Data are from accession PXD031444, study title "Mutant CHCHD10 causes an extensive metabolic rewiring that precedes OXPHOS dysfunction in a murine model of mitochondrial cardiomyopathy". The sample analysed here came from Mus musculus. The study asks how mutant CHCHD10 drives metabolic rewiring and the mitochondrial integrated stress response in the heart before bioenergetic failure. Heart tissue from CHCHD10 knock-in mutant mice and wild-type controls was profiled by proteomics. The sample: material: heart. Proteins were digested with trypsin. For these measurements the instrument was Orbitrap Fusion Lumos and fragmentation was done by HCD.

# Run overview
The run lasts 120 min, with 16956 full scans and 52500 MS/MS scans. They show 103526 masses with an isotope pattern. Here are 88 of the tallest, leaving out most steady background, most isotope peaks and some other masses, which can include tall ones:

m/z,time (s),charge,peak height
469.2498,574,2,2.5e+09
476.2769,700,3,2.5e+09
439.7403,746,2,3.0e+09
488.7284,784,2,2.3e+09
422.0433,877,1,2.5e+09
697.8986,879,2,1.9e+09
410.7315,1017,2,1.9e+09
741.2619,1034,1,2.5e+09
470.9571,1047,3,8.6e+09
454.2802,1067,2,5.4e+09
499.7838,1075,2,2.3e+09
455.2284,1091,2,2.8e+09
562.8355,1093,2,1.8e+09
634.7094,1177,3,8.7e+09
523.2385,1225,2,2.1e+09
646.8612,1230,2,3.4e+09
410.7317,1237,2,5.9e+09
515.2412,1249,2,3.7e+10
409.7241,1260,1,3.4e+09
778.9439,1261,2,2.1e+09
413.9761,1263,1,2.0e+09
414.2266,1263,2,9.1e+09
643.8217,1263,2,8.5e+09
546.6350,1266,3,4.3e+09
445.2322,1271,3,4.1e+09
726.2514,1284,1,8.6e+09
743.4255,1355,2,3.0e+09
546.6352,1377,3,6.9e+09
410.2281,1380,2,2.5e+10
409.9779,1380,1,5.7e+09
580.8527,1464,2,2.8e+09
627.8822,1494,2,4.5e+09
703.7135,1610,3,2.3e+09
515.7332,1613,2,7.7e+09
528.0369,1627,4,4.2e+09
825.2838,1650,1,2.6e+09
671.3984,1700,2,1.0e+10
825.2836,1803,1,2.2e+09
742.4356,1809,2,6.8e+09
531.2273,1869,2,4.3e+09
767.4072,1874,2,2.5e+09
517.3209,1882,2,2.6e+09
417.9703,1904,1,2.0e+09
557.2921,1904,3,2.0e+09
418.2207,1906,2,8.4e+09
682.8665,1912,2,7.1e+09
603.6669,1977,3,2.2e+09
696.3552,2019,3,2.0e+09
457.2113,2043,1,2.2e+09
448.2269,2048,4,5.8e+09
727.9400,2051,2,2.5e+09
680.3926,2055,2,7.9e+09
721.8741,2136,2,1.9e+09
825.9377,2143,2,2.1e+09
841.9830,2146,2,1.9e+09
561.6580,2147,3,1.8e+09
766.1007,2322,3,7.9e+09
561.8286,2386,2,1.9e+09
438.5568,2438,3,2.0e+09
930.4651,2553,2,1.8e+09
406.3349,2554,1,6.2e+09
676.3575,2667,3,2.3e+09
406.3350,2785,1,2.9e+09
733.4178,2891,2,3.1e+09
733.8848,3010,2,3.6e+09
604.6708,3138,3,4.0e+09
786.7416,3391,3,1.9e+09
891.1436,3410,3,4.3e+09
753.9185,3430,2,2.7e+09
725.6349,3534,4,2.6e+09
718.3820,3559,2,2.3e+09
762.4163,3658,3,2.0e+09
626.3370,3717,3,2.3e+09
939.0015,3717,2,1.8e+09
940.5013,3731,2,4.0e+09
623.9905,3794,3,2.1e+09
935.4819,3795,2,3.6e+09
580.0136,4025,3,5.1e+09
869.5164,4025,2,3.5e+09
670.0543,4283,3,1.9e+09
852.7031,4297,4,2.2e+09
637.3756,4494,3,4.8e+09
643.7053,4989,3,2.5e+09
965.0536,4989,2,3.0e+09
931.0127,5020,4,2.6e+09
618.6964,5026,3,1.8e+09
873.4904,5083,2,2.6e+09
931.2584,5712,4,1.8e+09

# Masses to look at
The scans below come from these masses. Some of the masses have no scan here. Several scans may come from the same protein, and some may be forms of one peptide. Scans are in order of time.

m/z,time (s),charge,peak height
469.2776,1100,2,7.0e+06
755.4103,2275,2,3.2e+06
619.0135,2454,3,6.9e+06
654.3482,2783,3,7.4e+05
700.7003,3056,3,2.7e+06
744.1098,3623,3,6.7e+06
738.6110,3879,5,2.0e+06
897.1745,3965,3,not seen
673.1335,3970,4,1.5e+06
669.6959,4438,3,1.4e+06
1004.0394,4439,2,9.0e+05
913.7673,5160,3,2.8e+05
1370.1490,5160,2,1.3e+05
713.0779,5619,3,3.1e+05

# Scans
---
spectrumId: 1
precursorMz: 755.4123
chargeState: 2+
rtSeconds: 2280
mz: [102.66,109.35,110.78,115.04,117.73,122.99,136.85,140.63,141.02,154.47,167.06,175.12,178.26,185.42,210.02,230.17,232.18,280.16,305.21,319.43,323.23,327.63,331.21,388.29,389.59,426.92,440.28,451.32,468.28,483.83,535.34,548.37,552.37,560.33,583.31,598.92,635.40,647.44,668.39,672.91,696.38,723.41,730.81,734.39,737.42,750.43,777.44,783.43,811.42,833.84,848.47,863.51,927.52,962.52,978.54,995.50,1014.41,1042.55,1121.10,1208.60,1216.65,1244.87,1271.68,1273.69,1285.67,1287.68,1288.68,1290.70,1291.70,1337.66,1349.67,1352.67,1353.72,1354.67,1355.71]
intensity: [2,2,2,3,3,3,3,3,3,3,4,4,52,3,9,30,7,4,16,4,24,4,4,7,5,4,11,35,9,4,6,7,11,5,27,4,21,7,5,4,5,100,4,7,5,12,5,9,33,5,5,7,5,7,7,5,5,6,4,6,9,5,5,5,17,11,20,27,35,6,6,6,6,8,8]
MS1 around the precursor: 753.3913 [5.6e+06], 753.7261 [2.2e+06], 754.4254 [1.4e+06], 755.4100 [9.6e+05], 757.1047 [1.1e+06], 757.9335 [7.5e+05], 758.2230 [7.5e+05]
Peptide: [TMTpro]-YDIDM[Oxidation]TK[TMTpro]
Match confidence: firm, 99%
Peak labels: {"305.21": "whole tag", "440.28": "a1", "451.32": "y1", "468.28": "b1", "535.34": "y2-NH3", "552.37": "y2", "583.31": "b2", "635.40": "y3-CH4SO", "668.39": "a3", "696.38": "b3", "723.41": "p-CH4SO++", "750.43": "y4-CH4SO", "783.43": "a4", "811.42": "b4", "927.52": "y5", "978.54": "y6-CH4SO", "995.50": "b6-CH4SO", "1042.55": "y6"}

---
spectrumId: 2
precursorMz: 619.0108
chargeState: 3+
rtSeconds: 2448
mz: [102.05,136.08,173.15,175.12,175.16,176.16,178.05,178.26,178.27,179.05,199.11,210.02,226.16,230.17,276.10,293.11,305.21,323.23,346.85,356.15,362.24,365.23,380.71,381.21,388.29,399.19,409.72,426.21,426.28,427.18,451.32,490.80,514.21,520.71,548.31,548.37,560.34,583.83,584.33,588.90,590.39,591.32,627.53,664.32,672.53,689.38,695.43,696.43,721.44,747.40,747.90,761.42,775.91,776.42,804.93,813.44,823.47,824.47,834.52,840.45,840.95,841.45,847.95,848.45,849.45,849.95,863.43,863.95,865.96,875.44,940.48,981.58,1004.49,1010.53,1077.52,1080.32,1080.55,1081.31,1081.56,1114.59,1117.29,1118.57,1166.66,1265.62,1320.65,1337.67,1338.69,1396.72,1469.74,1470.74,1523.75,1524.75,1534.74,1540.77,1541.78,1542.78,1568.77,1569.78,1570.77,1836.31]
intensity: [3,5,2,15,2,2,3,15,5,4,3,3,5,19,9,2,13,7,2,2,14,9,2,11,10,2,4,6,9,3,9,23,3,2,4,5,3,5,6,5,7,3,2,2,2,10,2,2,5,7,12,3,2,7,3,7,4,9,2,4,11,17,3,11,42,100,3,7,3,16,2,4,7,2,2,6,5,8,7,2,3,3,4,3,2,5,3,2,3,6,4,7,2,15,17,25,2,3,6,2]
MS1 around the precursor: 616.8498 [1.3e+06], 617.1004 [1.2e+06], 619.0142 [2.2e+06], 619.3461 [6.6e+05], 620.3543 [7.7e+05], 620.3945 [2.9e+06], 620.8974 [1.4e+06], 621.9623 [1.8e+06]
Peptide: [TMTpro]-GPTEADELMK[TMTpro]R
Match confidence: good, 90%
Peak labels: {"102.05": "immonium E", "175.12": "y1", "305.21": "whole tag", "362.24": "b1", "426.28": "y4++", "490.80": "y5++", "548.31": "y6++", "560.34": "b3", "583.83": "y7++", "584.33": "y7++ M+1", "590.39": "y2-NH3", "689.38": "b4", "721.44": "y3-NH3", "747.40": "y10++", "747.90": "y10++ M+1", "834.52": "y4-NH3", "875.44": "b6", "1004.49": "b7", "1166.66": "y7"}

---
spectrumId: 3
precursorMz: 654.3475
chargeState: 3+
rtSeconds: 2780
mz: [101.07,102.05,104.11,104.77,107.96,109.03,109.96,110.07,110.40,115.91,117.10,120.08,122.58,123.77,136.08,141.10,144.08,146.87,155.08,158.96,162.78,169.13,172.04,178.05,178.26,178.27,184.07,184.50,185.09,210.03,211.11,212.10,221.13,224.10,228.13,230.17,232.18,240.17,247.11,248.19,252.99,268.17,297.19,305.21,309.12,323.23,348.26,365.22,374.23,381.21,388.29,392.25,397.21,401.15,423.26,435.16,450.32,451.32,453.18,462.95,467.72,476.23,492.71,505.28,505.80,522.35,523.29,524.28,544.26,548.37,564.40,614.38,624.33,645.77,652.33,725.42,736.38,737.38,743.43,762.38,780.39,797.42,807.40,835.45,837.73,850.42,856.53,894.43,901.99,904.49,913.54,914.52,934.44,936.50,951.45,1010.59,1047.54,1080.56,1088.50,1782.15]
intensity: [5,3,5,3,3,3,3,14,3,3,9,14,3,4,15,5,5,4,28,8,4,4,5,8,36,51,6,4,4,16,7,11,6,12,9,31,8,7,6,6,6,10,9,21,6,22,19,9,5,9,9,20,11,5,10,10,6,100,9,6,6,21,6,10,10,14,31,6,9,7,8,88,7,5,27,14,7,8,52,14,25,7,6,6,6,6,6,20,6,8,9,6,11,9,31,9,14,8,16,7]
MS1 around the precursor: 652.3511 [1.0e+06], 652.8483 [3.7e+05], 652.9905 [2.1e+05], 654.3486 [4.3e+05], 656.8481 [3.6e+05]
Peptide: [TMTpro]-SMEQNGPGLEYK[TMTpro]
Match confidence: firm, 99%
Peak labels: {"101.07": "immonium Q", "102.05": "immonium E", "136.08": "immonium Y", "155.08": "int(GP)", "212.10": "int(GPG)", "268.17": "int(PGL)", "305.21": "whole tag", "392.25": "b1", "397.21": "int(PGLE)", "451.32": "y1", "505.28": "b2-H2O", "505.80": "y6++", "523.29": "b2", "614.38": "y2", "624.33": "a3", "652.33": "b3", "725.42": "y3-H2O", "743.43": "y3", "762.38": "b4-H2O", "780.39": "b4", "894.43": "b5", "913.54": "y5", "951.45": "b6", "1010.59": "y6", "1088.50": "b8-NH3"}

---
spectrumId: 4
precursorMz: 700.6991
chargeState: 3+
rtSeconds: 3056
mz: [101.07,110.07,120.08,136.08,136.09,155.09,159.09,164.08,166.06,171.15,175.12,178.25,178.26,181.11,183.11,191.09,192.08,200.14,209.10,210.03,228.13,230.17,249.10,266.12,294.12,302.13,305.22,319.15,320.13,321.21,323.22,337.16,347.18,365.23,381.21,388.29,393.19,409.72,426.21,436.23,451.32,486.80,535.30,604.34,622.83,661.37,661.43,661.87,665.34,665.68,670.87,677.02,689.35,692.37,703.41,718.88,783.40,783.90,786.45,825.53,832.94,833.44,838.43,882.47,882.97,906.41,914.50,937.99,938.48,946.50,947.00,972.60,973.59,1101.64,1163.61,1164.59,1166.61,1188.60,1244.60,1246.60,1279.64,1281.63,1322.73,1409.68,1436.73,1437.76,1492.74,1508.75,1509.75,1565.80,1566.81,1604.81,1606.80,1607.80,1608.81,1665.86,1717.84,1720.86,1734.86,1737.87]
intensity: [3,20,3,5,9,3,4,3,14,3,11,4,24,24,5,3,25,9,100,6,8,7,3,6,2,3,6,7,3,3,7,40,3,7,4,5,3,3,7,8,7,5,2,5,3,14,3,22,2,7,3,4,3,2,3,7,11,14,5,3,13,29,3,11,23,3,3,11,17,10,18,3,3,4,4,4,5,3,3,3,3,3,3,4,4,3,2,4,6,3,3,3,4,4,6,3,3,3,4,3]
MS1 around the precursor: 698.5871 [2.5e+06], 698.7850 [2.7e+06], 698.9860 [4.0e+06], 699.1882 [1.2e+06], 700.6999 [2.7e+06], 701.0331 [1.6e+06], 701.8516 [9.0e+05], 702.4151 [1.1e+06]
Peptide: AHQVVEDGYEFFAK[TMTpro]R
Match confidence: firm, 99%
Peak labels: {"101.07": "immonium Q", "110.07": "immonium H", "120.08": "immonium F", "136.08": "immonium Y", "175.12": "y1", "181.11": "a2", "191.09": "b2-H2O", "200.14": "int(QV-CO)", "209.10": "b2", "228.13": "int(QV)", "266.12": "int(HQ)", "305.22": "whole tag", "319.15": "b3-H2O", "320.13": "b3-NH3", "337.16": "b3", "436.23": "b4", "486.80": "y5++", "535.30": "b5", "661.37": "y8++", "661.43": "y3-NH3", "661.87": "y8++ M+1", "677.02": "y14+++", "718.88": "y9++", "783.40": "y10++", "783.90": "y10++ M+1", "825.53": "y4", "832.94": "y11++", "882.47": "y12++", "882.97": "y12++ M+1", "937.99": "y13-NH3++", "938.48": "y13-NH3++ M+1", "946.50": "y13++", "947.00": "y13++ M+1", "972.60": "y5", "1101.64": "y6", "1565.80": "y10", "1566.81": "y10 M+1"}

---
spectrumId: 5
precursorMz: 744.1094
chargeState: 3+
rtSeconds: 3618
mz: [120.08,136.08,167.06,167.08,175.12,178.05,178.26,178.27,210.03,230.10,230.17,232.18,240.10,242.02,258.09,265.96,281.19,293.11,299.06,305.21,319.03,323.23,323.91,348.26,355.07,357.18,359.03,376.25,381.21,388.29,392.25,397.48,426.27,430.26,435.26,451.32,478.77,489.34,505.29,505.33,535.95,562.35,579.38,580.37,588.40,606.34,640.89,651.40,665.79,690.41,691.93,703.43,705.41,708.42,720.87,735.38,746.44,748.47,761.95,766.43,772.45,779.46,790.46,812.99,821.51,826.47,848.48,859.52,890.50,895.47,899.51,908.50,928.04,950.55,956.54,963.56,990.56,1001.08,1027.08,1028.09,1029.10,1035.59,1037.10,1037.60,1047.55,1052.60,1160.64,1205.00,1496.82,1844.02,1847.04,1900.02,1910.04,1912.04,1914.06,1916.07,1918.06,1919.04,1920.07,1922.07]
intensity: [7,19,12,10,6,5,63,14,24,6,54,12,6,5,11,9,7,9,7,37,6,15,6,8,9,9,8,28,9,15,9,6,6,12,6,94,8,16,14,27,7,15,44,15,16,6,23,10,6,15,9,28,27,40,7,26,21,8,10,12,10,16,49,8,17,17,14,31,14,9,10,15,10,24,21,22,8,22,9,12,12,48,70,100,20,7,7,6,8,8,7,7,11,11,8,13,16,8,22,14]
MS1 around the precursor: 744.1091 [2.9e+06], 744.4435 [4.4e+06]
Peptide: [TMTpro]-AETELK[TMTpro]ELEQK[TMTpro]
Match confidence: firm, 99%
Peak labels: {"305.21": "whole tag", "348.26": "a1", "376.25": "b1", "451.32": "y1", "505.29": "b2", "562.35": "y2-NH3", "579.38": "y2", "606.34": "b3", "640.89": "b6++", "690.41": "y3-H2O", "691.93": "y6++", "705.41": "b7++", "708.42": "y3", "735.38": "b4", "748.47": "y7++", "761.95": "b8++", "812.99": "y8++", "821.51": "y4", "826.47": "b9++", "848.48": "b5", "890.50": "b10++", "928.04": "y10++", "950.55": "y5"}

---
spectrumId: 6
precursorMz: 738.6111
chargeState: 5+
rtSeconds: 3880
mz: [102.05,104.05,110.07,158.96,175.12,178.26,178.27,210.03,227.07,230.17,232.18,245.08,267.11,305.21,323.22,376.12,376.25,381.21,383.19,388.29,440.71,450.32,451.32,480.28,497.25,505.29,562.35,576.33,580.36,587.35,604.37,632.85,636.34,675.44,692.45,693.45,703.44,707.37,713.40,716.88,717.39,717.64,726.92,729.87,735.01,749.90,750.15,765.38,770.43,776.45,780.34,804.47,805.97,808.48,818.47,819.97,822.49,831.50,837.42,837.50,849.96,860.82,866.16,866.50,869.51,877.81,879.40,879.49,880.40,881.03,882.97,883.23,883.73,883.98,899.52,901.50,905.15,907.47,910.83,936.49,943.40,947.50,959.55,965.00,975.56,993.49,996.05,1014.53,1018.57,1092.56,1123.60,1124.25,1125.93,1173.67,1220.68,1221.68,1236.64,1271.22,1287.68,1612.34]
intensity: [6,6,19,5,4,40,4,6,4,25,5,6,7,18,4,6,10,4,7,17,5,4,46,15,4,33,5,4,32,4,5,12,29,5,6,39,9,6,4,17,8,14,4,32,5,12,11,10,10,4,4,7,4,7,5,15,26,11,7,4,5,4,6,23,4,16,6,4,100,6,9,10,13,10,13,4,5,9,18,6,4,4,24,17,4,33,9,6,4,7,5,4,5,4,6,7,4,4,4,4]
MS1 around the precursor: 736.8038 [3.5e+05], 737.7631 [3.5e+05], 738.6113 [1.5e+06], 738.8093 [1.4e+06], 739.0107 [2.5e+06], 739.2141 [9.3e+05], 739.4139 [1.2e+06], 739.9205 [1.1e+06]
Peptide: [TMTpro]-AEMEDLVSSK[TMTpro]DDVGK[TMTpro]NVHELEK[TMTpro]
Match confidence: firm, 99%
Peak labels: {"102.05": "immonium E", "104.05": "immonium M", "110.07": "immonium H", "227.07": "int(ED-H2O)", "245.08": "int(ED)", "267.11": "int(HE)", "305.21": "whole tag", "376.12": "int(MED)", "376.25": "b1", "451.32": "y1", "480.28": "y5++", "505.29": "b2", "562.35": "y2-H2O", "580.36": "y2", "604.37": "int(GK[TMTpro]N)", "636.34": "b3", "675.44": "y3-H2O", "693.45": "y3", "735.01": "p-H2O^5", "765.38": "b4", "804.47": "y4-H2O", "808.48": "y13+++", "822.49": "y4", "831.50": "y9++", "849.96": "b10++", "866.50": "y15+++", "877.81": "b16+++", "880.40": "b5", "881.03": "y10++", "899.52": "y16+++", "907.47": "b11++", "910.83": "b17+++", "959.55": "y5", "965.00": "b12++", "975.56": "y18+++", "993.49": "b6", "996.05": "y12++", "1014.53": "b13++", "1018.57": "y19+++", "1092.56": "b7"}

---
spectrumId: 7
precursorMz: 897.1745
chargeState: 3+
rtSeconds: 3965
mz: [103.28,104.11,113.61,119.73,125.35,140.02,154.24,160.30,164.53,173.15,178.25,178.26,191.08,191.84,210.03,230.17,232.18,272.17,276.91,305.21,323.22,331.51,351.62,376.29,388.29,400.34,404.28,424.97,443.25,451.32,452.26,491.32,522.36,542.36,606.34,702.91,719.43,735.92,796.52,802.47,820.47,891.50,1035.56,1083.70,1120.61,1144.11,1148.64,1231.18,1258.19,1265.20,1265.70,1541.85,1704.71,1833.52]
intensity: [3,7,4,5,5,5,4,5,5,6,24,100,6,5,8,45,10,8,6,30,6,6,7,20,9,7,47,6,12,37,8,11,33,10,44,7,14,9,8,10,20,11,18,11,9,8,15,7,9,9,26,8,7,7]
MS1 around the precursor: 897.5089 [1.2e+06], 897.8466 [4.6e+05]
Peptide: [TMTpro]-VSDLTTNLAEEEEK[TMTpro]AK[TMTpro]
Match confidence: firm, 99%
Peak labels: {"305.21": "whole tag", "376.29": "a1", "404.28": "b1", "451.32": "y1", "491.32": "b2", "522.36": "y2", "542.36": "y4++", "606.34": "b3", "719.43": "b4", "735.92": "y7++", "802.47": "b5-H2O", "820.47": "b5", "891.50": "p-NH3+++", "1035.56": "b7", "1083.70": "y4", "1148.64": "b8"}

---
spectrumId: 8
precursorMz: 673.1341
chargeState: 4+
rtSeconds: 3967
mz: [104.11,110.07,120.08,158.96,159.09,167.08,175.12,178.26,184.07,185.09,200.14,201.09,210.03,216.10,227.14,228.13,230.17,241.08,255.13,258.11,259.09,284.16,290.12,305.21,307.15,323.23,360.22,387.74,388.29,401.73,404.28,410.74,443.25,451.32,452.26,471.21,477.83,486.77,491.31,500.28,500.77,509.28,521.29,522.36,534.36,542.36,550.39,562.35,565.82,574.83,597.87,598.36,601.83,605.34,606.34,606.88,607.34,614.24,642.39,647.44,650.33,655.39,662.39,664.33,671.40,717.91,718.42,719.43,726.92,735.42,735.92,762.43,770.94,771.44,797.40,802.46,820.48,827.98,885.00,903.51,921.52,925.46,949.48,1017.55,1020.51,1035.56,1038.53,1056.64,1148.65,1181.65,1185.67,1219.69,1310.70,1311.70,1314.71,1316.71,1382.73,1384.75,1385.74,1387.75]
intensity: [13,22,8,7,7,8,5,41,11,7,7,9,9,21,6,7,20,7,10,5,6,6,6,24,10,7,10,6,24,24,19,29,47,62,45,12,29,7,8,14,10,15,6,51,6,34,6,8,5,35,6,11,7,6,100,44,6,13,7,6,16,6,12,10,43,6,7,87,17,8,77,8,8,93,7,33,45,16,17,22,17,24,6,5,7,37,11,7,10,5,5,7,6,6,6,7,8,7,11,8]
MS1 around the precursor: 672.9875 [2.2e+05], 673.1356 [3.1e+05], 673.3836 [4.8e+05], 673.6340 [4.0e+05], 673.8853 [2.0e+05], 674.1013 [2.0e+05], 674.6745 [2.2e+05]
The same neutral mass as scan 7, in a different charge state and at about the same time. Recurring here: scan 7's b4, b5, b7, b8, y1, y2, y4++ and y7++.
Peptide: [TMTpro]-VSDLTTNLAEEEEK[TMTpro]AK[TMTpro]
Match confidence: firm, 99%
Peak labels: {"200.14": "int(NL-CO)", "201.09": "int(AE)", "216.10": "int(TN)", "228.13": "int(NL)", "241.08": "int(EE-H2O)", "259.09": "int(EE)", "305.21": "whole tag", "404.28": "b1", "451.32": "y1", "477.83": "y3++", "491.31": "b2", "522.36": "y2", "534.36": "int(EK[TMTpro]-CO)", "542.36": "y4++", "562.35": "int(EK[TMTpro])", "597.87": "y5-H2O++", "598.36": "y5-NH3++", "606.34": "b3", "606.88": "y5++", "662.39": "y6-H2O++", "671.40": "y6++", "719.43": "b4", "726.92": "y7-H2O++", "735.92": "y7++", "762.43": "y8-H2O++", "771.44": "y8++", "802.46": "b5-H2O", "820.48": "b5", "827.98": "y9++", "885.00": "y10++", "903.51": "b6-H2O", "921.52": "b6", "1017.55": "b7-H2O", "1035.56": "b7", "1148.65": "b8", "1219.69": "b9"}

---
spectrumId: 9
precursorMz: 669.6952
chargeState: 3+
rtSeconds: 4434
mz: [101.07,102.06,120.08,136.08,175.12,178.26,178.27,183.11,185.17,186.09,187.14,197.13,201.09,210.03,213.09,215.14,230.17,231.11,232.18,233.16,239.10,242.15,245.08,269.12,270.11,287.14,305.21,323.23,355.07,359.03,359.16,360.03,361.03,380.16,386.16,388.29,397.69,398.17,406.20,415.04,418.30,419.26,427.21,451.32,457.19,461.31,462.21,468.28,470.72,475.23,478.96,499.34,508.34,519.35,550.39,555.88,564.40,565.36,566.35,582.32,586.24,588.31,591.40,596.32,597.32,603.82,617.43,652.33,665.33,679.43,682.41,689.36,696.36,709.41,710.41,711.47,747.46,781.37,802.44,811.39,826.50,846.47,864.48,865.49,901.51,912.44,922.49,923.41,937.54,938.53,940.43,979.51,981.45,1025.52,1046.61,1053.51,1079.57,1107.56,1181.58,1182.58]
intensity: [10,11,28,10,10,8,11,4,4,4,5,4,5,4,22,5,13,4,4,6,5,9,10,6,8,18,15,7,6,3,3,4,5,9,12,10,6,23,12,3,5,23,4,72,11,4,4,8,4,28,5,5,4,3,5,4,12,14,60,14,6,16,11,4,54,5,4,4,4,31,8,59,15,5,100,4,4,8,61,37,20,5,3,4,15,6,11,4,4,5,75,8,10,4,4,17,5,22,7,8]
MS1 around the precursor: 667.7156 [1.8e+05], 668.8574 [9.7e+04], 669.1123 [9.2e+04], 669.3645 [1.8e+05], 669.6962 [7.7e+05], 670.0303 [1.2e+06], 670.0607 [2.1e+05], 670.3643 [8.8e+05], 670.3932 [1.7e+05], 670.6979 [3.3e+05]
Peptide: [TMTpro]-NYNDELQFLDK[TMTpro]
Match confidence: firm, 99%
Peak labels: {"101.07": "immonium Q", "102.06": "immonium E", "120.08": "immonium F", "136.08": "immonium Y", "305.21": "whole tag", "419.26": "b1", "451.32": "y1", "566.35": "y2", "582.32": "b2", "679.43": "y3", "696.36": "b3", "811.39": "b4", "826.50": "y4", "912.44": "a5", "923.41": "b5-NH3", "940.43": "b5", "1025.52": "a6", "1053.51": "b6", "1181.58": "b7", "1182.58": "b7 M+1"}

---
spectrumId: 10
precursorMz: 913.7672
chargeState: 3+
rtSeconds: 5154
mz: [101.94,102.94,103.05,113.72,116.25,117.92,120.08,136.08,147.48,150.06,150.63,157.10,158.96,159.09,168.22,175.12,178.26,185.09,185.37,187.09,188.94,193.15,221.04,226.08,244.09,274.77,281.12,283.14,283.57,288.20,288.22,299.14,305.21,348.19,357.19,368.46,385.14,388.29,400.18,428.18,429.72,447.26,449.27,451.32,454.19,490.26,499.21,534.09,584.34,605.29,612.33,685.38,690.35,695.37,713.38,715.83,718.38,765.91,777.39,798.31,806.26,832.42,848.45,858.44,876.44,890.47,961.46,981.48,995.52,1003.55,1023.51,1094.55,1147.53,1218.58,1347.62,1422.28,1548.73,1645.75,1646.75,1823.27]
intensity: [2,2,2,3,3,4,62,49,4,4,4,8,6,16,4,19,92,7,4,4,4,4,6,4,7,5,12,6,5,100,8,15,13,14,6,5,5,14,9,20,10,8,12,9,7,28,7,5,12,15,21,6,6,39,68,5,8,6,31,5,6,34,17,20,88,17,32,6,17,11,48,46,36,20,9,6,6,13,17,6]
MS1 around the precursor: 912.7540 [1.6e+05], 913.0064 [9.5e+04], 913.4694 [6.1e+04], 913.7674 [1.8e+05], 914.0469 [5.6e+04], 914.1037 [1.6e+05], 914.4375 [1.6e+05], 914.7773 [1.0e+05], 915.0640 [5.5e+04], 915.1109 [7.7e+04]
Peptide: [TMTpro]-GSYTYFAPSNEAWENLDSDIR
Match confidence: firm, 99%
Peak labels: {"120.08": "immonium F", "136.08": "immonium Y", "157.10": "int(PS-CO)", "159.09": "immonium W", "175.12": "y1", "185.09": "int(PS)", "226.08": "int(NE-H2O)", "244.09": "int(NE)", "281.12": "int(PSN-H2O)", "288.20": "y2", "299.14": "int(PSN)", "305.21": "whole tag", "428.18": "int(PSNE)", "449.27": "b2", "490.26": "y4", "499.21": "int(PSNEA)", "584.34": "a3", "605.29": "y5", "612.33": "b3", "685.38": "a4", "695.37": "b4-H2O", "713.38": "b4", "718.38": "y6", "832.42": "y7", "848.45": "a5", "858.44": "b5-H2O", "876.44": "b5", "961.46": "y8", "995.52": "a6", "1023.51": "b6", "1094.55": "b7", "1147.53": "y9", "1218.58": "y10", "1347.62": "y11", "1645.75": "y14", "1646.75": "y14 M+1"}

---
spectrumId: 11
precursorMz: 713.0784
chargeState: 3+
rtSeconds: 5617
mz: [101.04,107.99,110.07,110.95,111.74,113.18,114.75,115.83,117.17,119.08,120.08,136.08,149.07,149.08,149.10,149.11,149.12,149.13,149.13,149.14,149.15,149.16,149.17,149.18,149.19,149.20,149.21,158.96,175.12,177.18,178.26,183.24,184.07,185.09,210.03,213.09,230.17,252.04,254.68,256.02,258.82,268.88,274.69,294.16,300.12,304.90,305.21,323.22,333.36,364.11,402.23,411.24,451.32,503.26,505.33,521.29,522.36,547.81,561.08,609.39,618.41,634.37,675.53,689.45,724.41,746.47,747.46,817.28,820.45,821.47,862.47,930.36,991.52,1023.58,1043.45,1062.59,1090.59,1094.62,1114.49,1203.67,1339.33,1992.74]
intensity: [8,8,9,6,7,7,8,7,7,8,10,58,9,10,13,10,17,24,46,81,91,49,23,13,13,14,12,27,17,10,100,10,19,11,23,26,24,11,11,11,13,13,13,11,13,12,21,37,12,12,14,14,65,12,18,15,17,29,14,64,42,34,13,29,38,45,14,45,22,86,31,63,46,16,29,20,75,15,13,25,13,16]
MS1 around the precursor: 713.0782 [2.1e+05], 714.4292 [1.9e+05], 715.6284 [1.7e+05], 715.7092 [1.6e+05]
Peptide: NGVIHLIDEVLIPDSAK[TMTpro]
Match confidence: firm, 99%
Peak labels: {"110.07": "immonium H", "300.12": "int(PDS)", "305.21": "whole tag", "402.23": "y5-H2O++", "411.24": "y5++", "451.32": "y1", "505.33": "y2-NH3", "521.29": "b5", "522.36": "y2", "609.39": "y3", "634.37": "b6", "724.41": "y4", "747.46": "b7", "821.47": "y5", "862.47": "b8", "991.52": "b9", "1062.59": "a10", "1090.59": "b10", "1203.67": "b11"}

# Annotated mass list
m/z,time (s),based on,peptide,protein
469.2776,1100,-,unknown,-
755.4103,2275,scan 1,[TMTpro]-YDIDM[Oxidation]TK[TMTpro],Ndufs8
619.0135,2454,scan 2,[TMTpro]-GPTEADELMK[TMTpro]R,G6pdx
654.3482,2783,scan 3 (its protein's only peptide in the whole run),[TMTpro]-SMEQNGPGLEYK[TMTpro],Chl1 (rests on one peptide)
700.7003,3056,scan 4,AHQVVEDGYEFFAK[TMTpro]R,Ppp1cb (or a close relative)
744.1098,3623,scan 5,[TMTpro]-AETELK[TMTpro]ELEQK[TMTpro],Myh11
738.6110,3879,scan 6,[TMTpro]-AEMEDLVSSK[TMTpro]DDVGK[TMTpro]NVHELEK[TMTpro],Myh11
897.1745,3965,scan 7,[TMTpro]-VSDLTTNLAEEEEK[TMTpro]AK[TMTpro],Myh11
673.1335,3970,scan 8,[TMTpro]-VSDLTTNLAEEEEK[TMTpro]AK[TMTpro],Myh11
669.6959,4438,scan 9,[TMTpro]-NYNDELQFLDK[TMTpro],Rtcb
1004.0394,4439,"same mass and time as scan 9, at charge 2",[TMTpro]-NYNDELQFLDK[TMTpro],Rtcb
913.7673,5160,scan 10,[TMTpro]-GSYTYFAPSNEAWENLDSDIR,Postn
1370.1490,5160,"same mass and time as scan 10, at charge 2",[TMTpro]-GSYTYFAPSNEAWENLDSDIR,Postn
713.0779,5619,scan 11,NGVIHLIDEVLIPDSAK[TMTpro],Postn

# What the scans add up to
- Scans 5, 6, 7 and 8: 3 peptides of Myosin-11 (Myh11, O08638). These scans cover residues 871-881, 1008-1023 and 1511-1532 of its 1972 residues.
- Scans 10 and 11: 2 peptides of Periostin (Postn, Q62009). These scans cover residues 132-152 and 357-373 of its 838 residues.